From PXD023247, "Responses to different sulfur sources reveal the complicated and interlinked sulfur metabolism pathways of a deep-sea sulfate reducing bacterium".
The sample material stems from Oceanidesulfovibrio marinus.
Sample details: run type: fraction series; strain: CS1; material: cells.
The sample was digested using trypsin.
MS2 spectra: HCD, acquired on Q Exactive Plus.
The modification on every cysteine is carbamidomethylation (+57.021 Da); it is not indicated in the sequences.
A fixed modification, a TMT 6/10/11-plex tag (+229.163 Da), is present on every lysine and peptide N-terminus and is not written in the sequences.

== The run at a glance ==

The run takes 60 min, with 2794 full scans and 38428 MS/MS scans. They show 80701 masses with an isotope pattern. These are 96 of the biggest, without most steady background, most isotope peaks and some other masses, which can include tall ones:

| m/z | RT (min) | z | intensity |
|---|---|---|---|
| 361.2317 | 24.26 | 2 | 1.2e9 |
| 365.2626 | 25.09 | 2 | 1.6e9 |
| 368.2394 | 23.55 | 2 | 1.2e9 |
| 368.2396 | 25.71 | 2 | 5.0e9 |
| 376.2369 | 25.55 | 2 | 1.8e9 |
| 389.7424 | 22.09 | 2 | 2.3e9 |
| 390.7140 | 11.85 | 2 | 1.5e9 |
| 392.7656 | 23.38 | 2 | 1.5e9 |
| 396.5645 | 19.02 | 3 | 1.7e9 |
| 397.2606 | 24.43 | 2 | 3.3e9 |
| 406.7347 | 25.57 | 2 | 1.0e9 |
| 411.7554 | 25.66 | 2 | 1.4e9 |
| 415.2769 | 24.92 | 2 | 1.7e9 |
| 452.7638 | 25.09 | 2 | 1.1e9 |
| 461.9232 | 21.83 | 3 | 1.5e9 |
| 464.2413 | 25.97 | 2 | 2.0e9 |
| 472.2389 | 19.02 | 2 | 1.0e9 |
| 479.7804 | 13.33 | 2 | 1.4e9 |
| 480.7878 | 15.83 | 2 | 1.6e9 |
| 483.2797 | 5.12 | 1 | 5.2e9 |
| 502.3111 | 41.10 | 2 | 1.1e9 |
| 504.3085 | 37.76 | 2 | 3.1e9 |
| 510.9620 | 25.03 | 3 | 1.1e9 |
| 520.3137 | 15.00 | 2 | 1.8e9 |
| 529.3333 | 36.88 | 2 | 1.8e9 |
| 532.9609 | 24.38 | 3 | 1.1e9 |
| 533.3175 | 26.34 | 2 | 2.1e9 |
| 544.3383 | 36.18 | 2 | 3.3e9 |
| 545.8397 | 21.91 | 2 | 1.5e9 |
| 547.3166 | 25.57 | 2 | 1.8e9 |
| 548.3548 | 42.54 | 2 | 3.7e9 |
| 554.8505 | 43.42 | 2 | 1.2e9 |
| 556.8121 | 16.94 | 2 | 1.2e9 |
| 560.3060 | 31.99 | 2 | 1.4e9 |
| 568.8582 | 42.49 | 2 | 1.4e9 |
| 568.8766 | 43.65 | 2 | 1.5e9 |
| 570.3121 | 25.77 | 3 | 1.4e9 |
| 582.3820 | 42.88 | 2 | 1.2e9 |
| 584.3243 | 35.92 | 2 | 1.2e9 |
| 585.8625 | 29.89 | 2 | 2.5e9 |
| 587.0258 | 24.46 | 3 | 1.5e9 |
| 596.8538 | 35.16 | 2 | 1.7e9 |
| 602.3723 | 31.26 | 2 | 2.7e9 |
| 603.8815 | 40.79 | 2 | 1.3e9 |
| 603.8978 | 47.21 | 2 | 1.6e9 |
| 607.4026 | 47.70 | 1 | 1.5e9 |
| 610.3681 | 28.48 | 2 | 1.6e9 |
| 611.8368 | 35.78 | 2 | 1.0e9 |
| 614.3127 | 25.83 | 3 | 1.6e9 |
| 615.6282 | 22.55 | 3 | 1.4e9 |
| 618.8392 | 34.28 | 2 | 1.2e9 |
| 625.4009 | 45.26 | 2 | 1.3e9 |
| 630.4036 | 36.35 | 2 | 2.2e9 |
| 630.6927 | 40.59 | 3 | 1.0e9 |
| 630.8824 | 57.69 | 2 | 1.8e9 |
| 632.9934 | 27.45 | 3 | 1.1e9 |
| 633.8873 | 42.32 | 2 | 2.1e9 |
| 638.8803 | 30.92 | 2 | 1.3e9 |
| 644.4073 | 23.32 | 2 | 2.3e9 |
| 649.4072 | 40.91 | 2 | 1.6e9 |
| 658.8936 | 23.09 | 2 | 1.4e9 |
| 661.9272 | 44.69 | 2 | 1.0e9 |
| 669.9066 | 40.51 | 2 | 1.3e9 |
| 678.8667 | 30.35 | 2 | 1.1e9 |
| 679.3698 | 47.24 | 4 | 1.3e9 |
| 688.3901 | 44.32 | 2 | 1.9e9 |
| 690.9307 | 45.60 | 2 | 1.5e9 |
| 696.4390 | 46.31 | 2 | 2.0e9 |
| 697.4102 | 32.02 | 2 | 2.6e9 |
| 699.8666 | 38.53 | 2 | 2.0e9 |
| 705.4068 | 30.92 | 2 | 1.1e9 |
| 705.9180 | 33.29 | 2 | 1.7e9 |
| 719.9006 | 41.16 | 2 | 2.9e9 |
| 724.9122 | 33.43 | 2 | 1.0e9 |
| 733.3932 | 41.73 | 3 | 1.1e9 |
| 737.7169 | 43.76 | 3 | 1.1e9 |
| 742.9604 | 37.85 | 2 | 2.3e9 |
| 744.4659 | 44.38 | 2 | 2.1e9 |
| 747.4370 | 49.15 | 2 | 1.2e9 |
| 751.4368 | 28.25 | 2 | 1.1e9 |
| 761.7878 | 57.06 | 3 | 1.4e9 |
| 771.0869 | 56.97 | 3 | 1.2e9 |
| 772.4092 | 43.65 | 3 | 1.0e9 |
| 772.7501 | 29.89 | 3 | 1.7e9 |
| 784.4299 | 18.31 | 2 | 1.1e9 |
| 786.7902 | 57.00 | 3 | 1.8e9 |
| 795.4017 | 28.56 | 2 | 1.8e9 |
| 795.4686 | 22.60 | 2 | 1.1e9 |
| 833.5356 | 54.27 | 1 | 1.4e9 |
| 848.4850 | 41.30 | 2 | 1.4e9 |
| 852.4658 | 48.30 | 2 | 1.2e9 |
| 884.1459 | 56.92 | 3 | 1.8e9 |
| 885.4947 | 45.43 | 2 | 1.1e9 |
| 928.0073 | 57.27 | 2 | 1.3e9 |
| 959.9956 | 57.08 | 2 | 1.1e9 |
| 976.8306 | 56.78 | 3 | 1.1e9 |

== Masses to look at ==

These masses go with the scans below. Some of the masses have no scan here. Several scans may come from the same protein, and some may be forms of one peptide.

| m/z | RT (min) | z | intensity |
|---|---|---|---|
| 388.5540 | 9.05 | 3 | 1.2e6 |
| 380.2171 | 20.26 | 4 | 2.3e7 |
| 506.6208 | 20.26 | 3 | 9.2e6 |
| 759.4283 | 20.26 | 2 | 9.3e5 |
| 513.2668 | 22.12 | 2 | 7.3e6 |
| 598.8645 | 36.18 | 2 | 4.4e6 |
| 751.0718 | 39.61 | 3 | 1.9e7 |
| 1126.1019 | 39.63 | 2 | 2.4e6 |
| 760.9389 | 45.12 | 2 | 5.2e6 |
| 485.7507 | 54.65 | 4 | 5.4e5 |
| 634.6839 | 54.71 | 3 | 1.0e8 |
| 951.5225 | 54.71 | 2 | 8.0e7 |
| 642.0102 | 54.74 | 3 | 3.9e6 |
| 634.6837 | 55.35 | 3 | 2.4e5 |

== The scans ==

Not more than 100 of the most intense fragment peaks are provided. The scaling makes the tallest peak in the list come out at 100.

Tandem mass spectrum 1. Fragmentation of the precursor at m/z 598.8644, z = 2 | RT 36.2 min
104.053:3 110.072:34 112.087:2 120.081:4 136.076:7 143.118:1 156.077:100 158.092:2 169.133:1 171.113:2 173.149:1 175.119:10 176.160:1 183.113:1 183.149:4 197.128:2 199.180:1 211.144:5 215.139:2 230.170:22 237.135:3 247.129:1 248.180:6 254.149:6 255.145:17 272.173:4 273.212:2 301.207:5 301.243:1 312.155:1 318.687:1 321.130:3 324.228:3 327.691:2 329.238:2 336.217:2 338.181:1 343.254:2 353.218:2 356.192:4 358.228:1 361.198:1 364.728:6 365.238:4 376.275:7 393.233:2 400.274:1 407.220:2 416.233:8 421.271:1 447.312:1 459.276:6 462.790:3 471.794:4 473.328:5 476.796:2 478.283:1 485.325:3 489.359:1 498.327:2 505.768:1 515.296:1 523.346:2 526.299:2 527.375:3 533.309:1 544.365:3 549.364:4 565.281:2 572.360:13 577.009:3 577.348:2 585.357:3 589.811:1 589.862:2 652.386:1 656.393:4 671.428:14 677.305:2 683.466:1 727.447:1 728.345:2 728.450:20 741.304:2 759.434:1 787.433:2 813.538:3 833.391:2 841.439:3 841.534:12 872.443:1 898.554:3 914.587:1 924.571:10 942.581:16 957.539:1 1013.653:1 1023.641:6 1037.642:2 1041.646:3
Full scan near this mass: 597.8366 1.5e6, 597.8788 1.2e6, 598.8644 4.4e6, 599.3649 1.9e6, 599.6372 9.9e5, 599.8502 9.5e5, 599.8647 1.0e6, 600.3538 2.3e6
Fragment matches: y1 156.077, imm H 110.072, whole tag 230.170, b6 728.450, y2 255.145, b8 942.581, b5 671.428, b4 572.360, b7 841.534, b8-H2O 924.571, b9-H2O 1023.641, b3 459.276, b1 301.207, y3 356.192, b9 1041.646, y2-H2O 237.135, a7 813.538, a4 544.365, internal TI-H2O 197.128, y5 526.299, a1 273.212, internal GL 171.113, prec-H2O++ 589.862, internal TI 215.139, b2 358.228, internal GL-CO 143.118, a8 914.587, y3-H2O 338.181, a9 1013.653
Interpretation: AGTIVGLTVH
How sure: 0.99
Competing matches: none

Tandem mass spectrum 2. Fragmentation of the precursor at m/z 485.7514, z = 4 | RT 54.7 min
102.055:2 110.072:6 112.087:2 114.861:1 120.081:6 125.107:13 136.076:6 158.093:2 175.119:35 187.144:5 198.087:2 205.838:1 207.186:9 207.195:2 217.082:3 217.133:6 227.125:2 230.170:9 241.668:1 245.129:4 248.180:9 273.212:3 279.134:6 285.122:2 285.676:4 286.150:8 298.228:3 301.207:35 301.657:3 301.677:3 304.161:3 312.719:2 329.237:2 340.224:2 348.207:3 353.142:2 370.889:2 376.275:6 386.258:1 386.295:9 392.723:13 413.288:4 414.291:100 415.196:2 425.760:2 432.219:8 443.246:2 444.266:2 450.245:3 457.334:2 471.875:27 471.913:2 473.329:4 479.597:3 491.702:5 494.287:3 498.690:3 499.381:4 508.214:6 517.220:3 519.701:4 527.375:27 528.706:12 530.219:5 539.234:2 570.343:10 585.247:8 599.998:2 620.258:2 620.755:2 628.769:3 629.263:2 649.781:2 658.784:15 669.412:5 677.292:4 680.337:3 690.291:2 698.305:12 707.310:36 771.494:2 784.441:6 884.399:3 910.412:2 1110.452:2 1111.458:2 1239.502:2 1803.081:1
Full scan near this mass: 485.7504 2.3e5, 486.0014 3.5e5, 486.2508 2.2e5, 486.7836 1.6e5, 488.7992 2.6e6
Fragment matches: b2 414.291, y12++ 707.310, b1 301.207, y1 175.119, b3 527.375, y11++ 658.784, y12-H2O++ 698.305, y9++ 528.706, a2 386.295, whole tag 230.170, y3 432.219, y2-H2O 286.150, y10++ 585.247, imm F 120.081, imm Y 136.076, internal PF-CO 217.133, y9-H2O++ 519.701, internal PF 245.129, a3 499.381, y2 304.161, a1 273.212, b5 771.494, imm R-NH3 112.087, y1-NH3 158.093, imm E 102.055, y11-H2O++ 649.781, y3-NH3 415.196
Interpretation: ALIPFLPGGYPDQER with a calcium ion in place of two protons (+37.947 Da) (unlocalised)
How sure: 0.90
Competing matches: none

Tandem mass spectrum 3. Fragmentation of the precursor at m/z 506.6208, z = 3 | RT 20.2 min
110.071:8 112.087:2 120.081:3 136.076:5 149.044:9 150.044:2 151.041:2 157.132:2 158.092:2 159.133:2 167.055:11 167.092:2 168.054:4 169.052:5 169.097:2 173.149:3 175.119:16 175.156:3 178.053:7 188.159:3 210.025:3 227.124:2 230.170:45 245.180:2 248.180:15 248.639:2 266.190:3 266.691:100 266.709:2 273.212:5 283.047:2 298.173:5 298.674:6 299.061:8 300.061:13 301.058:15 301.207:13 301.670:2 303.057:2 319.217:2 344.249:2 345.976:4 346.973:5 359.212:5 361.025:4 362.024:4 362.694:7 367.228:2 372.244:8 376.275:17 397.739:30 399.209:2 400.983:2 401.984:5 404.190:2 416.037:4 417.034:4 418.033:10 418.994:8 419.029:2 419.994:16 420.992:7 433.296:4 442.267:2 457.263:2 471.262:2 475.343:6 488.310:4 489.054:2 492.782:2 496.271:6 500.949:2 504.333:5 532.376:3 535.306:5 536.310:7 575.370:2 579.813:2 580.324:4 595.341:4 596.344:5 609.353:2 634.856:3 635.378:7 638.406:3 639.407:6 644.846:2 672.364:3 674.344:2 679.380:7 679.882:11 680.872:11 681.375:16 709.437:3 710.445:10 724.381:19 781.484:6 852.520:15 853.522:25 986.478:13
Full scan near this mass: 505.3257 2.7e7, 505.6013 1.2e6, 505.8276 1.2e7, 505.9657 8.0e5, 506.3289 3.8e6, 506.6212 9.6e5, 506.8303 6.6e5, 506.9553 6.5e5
Fragment matches: y2++ 266.691, whole tag 230.170, y4++ 397.739, b4 724.381, y1 175.119, b6 986.478, imm H 110.071, b4++ 362.694, b2 496.271, b1 359.212, y7++ 580.324, b7++ 672.364, y2 532.376, imm F 120.081, b3 609.353, prec-NH3+++ 500.949, b2++ 248.639, y1-NH3 158.092, imm R-NH3 112.087
Interpretation: EHLDFDKR
How sure: 0.98
Competing matches: none

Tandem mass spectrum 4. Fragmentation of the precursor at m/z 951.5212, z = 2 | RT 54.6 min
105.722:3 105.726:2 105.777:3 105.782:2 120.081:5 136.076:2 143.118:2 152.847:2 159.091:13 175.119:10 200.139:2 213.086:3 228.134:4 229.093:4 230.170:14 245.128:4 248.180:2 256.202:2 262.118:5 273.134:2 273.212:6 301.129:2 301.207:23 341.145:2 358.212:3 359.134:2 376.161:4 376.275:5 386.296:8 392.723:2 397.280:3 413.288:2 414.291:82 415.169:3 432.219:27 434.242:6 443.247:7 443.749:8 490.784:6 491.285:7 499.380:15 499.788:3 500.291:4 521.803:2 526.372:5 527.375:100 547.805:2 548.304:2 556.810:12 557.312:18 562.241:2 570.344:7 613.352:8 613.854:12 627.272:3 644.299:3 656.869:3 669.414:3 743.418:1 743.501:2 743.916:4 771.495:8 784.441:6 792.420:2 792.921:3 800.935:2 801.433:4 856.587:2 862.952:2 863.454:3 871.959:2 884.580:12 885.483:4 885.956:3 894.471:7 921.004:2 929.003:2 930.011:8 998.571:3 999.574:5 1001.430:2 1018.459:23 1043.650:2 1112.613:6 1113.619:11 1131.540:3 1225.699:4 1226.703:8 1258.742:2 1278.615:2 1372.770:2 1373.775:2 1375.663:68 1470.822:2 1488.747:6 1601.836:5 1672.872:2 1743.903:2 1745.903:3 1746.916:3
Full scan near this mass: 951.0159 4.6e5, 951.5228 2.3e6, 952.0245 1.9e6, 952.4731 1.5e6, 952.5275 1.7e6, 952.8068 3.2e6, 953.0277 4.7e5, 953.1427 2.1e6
Relative to scan 2, the neutral mass is about 37.95 Da lighter. Shared peaks include scan 2's b1, b2, b3, b5, y1 and y3.
Fragment matches: b3 527.375, b2 414.291, y12 1375.663, y3 432.219, y9 1018.459, b1 301.207, a3 499.380, whole tag 230.170, b6 884.580, y1 175.119, b5 771.495, a2 386.296, y13 1488.747, a1 273.212, imm F 120.081, y14 1601.836, internal PF 245.128, y5 644.299, y10 1131.540, internal PD 213.086, internal IPF 358.212, y5-NH3 627.272, y14-H2O++ iso1 792.921, a6 856.587, y11 1278.615, y9-NH3 1001.430, b12 1470.822, imm Y 136.076, y14-H2O++ 792.420, a5 743.501, b10 1258.742, internal PDQ 341.145
Interpretation: ALIPFLPGGYPDQER
How sure: 0.99
Competing matches: none

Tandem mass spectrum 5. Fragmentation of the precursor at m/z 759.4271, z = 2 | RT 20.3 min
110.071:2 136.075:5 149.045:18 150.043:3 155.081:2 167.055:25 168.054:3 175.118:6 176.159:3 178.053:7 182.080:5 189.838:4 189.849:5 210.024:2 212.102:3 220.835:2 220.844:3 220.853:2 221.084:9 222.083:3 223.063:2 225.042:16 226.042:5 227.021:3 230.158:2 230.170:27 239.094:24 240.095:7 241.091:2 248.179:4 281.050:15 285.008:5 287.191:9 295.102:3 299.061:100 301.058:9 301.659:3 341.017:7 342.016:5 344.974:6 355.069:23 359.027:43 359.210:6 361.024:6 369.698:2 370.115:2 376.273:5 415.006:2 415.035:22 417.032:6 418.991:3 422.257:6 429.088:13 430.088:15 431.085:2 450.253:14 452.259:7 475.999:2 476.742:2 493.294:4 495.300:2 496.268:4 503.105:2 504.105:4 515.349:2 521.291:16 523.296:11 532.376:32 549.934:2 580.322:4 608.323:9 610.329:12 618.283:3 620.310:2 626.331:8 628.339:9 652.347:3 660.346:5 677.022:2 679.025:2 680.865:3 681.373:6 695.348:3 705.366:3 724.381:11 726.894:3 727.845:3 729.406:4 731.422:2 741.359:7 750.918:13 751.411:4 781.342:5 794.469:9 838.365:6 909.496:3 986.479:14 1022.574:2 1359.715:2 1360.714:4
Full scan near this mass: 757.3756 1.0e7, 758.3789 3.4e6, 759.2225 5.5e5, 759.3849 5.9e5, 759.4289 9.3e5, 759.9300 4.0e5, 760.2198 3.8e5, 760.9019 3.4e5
The same neutral mass as scan 3, at another charge and at about the same time. The peaks in common include that scan's b1, b2, b4, b6, y1, y2 and y7++.
Fragment matches: y2 532.376, whole tag 230.170, b6 986.479, prec-NH3++ 750.918, b4 724.381, y4 794.469, y1 175.118, b1 359.210, y7++ 580.322, b2 496.268, y5 909.496, imm H 110.071, y6 1022.574, y2-NH3 515.349
Interpretation: EHLDFDKR
How sure: 0.90
Competing matches: none

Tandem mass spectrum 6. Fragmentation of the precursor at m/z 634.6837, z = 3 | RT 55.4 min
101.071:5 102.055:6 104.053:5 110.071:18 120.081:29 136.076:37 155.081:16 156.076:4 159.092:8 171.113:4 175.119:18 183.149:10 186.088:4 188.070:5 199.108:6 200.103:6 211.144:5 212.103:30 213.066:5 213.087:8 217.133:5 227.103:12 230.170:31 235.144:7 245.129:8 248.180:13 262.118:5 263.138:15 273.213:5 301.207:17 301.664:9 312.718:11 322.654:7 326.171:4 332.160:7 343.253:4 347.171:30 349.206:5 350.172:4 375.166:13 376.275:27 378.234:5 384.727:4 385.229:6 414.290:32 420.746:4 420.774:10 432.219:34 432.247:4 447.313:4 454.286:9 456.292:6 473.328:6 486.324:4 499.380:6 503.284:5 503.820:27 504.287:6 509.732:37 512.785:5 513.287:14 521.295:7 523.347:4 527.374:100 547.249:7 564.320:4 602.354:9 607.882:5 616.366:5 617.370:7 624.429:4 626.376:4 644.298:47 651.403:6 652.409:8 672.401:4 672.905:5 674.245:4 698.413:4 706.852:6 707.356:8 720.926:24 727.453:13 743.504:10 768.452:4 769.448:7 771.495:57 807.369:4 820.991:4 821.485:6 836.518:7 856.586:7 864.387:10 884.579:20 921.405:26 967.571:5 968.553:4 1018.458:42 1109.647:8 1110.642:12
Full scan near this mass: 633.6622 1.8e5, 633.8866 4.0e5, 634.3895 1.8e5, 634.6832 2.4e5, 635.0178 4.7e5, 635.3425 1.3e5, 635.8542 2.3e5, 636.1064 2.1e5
The same neutral mass as scan 4, in a different charge state. The peaks in common include scan 4's b2, b3, b5, b6, y1, y3, y5 and y9.
Fragment matches: b3 527.374, b5 771.495, y5 644.298, y9 1018.458, y9++ 509.732, imm Y 136.076, y3 432.219, b2 414.290, whole tag 230.170, internal PGG 212.103, imm F 120.081, y8 921.405, b6 884.579, y1 175.119, b1 301.207, internal PG 155.081, internal PGGY 375.166, a5 743.504, internal IP-CO 183.149, y7 864.387, internal PF 245.129, internal PD 213.087, y4 547.249, y5++ 322.654, a6 856.586, a3 499.380, imm E 102.055, internal PF-CO 217.133, internal IP 211.144, a1 273.213, imm Q 101.071, b4 624.429, y6 807.369
Interpretation: ALIPFLPGGYPDQER
How sure: 0.99
Competing matches: none

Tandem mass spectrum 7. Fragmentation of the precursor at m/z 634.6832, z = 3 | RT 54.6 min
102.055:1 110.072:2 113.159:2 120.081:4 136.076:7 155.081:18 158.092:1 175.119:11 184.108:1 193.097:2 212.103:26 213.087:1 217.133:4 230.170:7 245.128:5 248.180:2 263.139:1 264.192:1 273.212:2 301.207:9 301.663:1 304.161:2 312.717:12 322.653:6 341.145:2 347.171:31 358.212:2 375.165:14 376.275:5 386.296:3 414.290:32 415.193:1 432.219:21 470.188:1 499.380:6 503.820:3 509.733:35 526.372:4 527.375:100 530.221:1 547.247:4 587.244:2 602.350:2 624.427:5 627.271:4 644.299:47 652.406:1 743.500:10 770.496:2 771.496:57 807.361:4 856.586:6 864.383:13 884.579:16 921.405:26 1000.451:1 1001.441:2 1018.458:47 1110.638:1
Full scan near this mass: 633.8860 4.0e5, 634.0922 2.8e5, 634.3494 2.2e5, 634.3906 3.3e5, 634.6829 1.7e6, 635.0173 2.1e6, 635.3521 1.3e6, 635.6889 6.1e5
Same neutral mass as scan 4, at another charge and at about the same time. Recurring here: that scan's b2, b3, b5, b6, y1, y3, y5 and y9.
Fragment matches: b3 527.375, b5 771.496, y5 644.299, y9 1018.458, y9++ 509.733, b2 414.290, y8 921.405, internal PGG 212.103, y3 432.219, internal PG 155.081, b6 884.579, internal PGGY 375.165, y7 864.383, y1 175.119, a5 743.500, b1 301.207, imm Y 136.076, whole tag 230.170, a6 856.586, y5++ 322.653, a3 499.380, internal PF 245.128, b4 624.427, y6 807.361, internal PF-CO 217.133, imm F 120.081, y4 547.247, y5-NH3 627.271, a2 386.296, internal IPF 358.212, internal PGGYPD 587.244, internal PDQ 341.145, y2 304.161, a1 273.212, internal PD 213.087, internal PDQE 470.188, y3-NH3 415.193, y9-H2O 1000.451, imm E 102.055, y4-NH3 530.221, y1-NH3 158.092
Interpretation: ALIPFLPGGYPDQER
How sure: 0.99
Competing matches: none

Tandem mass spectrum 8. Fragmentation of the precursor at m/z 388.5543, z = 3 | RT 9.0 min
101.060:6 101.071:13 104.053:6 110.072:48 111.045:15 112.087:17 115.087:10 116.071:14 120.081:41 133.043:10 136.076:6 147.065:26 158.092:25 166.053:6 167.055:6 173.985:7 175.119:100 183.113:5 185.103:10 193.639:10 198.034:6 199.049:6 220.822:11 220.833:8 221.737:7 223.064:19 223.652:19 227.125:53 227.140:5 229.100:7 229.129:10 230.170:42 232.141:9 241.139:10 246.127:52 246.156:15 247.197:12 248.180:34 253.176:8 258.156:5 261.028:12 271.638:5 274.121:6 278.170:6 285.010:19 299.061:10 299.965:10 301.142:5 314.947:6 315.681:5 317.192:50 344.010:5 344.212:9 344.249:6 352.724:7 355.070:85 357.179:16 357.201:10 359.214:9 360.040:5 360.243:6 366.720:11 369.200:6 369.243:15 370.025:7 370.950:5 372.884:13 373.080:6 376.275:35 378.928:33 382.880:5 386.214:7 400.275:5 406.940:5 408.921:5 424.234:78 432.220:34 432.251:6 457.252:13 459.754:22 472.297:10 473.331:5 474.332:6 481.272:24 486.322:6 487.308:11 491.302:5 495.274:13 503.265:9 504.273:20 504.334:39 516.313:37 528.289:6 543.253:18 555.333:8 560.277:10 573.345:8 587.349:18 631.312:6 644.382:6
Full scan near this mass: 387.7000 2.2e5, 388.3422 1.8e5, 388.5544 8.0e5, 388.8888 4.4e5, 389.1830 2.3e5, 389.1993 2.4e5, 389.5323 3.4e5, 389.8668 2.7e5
Fragment matches: y1 175.119, b5++ 424.234, y3 317.192, whole tag 230.170, imm F 120.081, b2-NH3 516.313, y4 432.220, y1-NH3 158.092, b6++ 459.754, y5-NH3 543.253, b3-NH3 587.349, imm R-NH3 112.087, y2 246.156, b7++ 495.274, imm Q 101.071, b4++ 366.720, y2-NH3 229.129, y5 560.277, b1++ 193.639, y6 631.312, y5-H2O++ 271.638, prec-NH3+++ 382.880
Interpretation: RFAQDAAR
How sure: 0.99
Competing matches: none

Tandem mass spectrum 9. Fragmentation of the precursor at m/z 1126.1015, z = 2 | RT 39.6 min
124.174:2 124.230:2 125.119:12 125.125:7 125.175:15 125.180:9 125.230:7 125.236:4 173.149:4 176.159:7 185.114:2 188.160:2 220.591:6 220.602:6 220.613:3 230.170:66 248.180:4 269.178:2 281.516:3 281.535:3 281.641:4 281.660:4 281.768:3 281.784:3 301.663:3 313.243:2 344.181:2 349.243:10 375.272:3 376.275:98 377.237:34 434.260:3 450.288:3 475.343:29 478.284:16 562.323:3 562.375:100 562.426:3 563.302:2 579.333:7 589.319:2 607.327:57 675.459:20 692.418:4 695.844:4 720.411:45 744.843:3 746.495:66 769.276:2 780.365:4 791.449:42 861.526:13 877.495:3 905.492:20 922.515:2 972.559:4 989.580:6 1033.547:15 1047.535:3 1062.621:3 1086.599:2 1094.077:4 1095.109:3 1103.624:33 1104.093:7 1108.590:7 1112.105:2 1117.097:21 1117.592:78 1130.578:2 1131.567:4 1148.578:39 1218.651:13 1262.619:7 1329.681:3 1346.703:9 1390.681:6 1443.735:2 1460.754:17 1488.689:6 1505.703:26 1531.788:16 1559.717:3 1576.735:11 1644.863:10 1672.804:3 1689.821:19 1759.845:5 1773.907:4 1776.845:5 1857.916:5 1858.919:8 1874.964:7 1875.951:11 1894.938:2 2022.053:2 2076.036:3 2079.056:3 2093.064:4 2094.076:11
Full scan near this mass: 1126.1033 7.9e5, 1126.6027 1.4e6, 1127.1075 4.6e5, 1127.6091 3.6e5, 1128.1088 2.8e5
Fragment matches: y3 562.375, y1 376.275, prec-NH3++ 1117.592, whole tag 230.170, y5 746.495, b3 607.327, b4 720.411, b5 791.449, b8 1148.578, b1 377.237, y8 1103.624, y2 475.343, b11 1505.703, prec-H2O++ 1117.097, b6 905.492, y4 675.459, b13 1689.821, y11 1460.754, y12 1531.788, b2 478.284, b7 1033.547, y6 861.526, y9 1218.651, b12 1576.735, y13 1644.863, a1 349.243, y10 1346.703, b15-H2O iso1 1858.919, y15 1874.964, b9 1262.619, a3 579.333, b11-NH3 1488.689, b10 1390.681, y7 989.580, b15-H2O 1857.916, b14-NH3 1759.845, b14 1776.845, a4 692.418, y14 1773.907, y7-NH3 972.559, a6 877.495, a2 450.288, b12-NH3 1559.717, b13-NH3 1672.804, y10-NH3 1329.681, y11-NH3 1443.735, y8-NH3 1086.599, b3-H2O 589.319, internal TEL 344.181
Interpretation: FTELANQDNQDAISVK
How sure: 0.99
Competing matches: none

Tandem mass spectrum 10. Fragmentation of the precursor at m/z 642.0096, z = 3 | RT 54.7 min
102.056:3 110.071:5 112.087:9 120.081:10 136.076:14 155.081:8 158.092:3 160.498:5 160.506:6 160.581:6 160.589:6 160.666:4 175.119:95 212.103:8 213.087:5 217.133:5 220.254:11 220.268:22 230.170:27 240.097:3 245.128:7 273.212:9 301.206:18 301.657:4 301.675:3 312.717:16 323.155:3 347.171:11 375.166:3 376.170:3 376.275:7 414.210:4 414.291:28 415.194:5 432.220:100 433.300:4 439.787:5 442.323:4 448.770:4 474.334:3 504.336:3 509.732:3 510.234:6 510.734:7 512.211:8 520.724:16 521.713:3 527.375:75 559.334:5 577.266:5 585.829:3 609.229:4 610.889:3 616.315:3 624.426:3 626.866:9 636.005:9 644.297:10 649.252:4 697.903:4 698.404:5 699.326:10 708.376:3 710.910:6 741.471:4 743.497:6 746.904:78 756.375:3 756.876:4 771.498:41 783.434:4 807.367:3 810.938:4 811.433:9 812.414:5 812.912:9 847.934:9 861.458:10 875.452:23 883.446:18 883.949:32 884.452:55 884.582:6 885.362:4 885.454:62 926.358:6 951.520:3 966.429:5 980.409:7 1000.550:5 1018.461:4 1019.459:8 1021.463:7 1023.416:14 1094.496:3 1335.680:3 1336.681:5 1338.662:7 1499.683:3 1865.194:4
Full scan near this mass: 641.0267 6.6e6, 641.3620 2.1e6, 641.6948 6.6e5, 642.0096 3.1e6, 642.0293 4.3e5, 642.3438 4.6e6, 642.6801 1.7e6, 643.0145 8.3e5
Fragment matches: -
Interpretation: unknown

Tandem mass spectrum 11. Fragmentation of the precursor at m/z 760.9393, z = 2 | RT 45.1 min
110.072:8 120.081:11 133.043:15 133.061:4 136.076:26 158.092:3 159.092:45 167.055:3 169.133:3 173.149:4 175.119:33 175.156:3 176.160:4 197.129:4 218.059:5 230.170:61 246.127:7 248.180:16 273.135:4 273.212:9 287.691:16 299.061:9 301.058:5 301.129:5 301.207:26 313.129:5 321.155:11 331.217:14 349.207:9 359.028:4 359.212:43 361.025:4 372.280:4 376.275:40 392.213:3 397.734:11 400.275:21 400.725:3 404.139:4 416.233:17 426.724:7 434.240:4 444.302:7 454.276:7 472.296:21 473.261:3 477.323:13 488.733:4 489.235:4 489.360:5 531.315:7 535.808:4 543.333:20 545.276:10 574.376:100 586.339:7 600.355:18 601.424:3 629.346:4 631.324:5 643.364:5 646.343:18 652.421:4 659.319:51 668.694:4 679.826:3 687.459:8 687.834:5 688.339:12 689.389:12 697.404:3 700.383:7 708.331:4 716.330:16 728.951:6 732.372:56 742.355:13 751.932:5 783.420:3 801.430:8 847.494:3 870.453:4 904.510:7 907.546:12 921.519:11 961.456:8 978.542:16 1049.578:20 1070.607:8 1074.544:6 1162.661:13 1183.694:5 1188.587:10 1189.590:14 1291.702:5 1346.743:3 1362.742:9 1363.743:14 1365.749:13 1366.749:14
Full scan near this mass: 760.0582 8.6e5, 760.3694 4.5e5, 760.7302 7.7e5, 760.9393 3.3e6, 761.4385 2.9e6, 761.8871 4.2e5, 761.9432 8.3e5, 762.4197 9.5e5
Fragment matches: whole tag 230.170, b1 359.212, y1 175.119, imm Y 136.076, b2 472.296, b3 543.333, y9 1049.578, b4 600.355, y8 978.542, a1 331.217, y10 1162.661, b7 907.546, y7 921.519, y2-NH3 321.155, b8 1070.607, a2 444.302, b9 1183.694, prec-H2O++ 751.932, y3-NH3 434.240, b5 697.404, y1-NH3 158.092, b10 1346.743
Interpretation: EIAGPPLYLYR
How sure: 0.99
Competing matches: none
Probable second peptide in the scan: ENLGGTCLNWGCIPTK, 3+, precursor 760.06. Ions: y1 376.275, y2 477.323, y3 574.376, b3 586.339, b4 643.364, y4 687.459, b5 700.383, b6 801.430, y5 847.494, y6 904.510, b7 961.456, b8 1074.544, b9 1188.587

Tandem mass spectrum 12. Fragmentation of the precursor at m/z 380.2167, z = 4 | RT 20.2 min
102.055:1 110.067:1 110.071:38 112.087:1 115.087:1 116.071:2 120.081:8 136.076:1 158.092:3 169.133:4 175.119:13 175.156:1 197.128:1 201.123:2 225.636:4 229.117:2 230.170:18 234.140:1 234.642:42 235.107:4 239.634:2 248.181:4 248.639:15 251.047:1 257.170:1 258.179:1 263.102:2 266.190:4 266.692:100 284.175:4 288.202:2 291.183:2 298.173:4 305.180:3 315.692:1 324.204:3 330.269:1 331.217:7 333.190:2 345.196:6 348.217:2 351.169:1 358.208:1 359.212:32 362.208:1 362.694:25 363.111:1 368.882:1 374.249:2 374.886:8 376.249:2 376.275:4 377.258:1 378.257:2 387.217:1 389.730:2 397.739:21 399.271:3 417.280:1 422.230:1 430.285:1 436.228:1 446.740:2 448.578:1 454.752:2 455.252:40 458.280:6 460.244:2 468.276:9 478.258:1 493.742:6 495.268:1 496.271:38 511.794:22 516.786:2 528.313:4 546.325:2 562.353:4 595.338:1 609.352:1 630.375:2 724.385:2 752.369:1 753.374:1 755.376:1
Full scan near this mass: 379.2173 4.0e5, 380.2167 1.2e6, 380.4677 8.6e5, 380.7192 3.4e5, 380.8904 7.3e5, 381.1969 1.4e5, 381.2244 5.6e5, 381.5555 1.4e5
Same neutral mass as scan 5, in a different charge state and at about the same time. Recurring here: that scan's b1, b2, b4 and y1.
Fragment matches: y2++ 266.692, y5++ 455.252, b2 496.271, imm H 110.071, b1 359.212, b4++ 362.694, y6++ 511.794, y4++ 397.739, whole tag 230.170, b2++ 248.639, y1 175.119, a2 468.276, imm F 120.081, a1 331.217, b6++ 493.742, internal DF-CO 235.107, y3++ 324.204, b3++ 305.180, y1-NH3 158.092, internal DF 263.102, internal LD 229.117, y5-NH3++ 446.740, b4 724.385, internal LD-CO 201.123, y3-NH3 630.375, b2-H2O++ 239.634, imm R-NH3 112.087, b2-H2O 478.258, b7+++ 448.578, imm E 102.055, b3 609.352, y7+++ 387.217, y3-NH3++ 315.692, y2-NH3++ 258.179, b5++ 436.228
Interpretation: EHLDFDKR
How sure: 0.99
Competing matches: none

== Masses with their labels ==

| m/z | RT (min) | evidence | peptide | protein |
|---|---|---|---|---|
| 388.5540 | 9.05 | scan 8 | RFAQDAAR | trpA |
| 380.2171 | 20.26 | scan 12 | EHLDFDKR | Biotin--[acetyl-CoA-carboxylase] ligase (A0ABX6NCA9) |
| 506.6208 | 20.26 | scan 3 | EHLDFDKR | Biotin--[acetyl-CoA-carboxylase] ligase (A0ABX6NCA9) |
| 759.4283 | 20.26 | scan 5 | EHLDFDKR | Biotin--[acetyl-CoA-carboxylase] ligase (A0ABX6NCA9) |
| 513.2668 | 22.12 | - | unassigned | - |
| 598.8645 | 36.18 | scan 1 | AGTIVGLTVH | Biotin--[acetyl-CoA-carboxylase] ligase (A0ABX6NCA9) |
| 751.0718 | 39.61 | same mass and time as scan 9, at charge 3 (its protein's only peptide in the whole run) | FTELANQDNQDAISVK | Uncharacterized protein (A0A6P1ZLV9) (rests on one peptide) |
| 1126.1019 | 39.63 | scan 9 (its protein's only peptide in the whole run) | FTELANQDNQDAISVK | Uncharacterized protein (A0A6P1ZLV9) (rests on one peptide) |
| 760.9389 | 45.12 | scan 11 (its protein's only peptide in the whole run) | EIAGPPLYLYR | dprA (rests on one peptide) |
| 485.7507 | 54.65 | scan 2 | ALIPFLPGGYPDQER + a calcium ion in place of two protons (+37.947 Da) (site open) | trpA |
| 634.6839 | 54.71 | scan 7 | ALIPFLPGGYPDQER | trpA |
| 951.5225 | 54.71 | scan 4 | ALIPFLPGGYPDQER | trpA |
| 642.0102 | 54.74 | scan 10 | unassigned | - |
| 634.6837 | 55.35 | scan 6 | ALIPFLPGGYPDQER | trpA |

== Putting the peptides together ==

- Scans 1, 3, 5 and 12: 2 peptides of Biotin--[acetyl-CoA-carboxylase] ligase (E8L03_04530, A0ABX6NCA9). These scans cover residues 288-305 of its 329 residues.
- Scans 2, 4, 6, 7 and 8: 2 peptides of Tryptophan synthase alpha chain (trpA, A0ABX6NH40). These scans cover residues 20-34 and 114-121 of its 255 residues.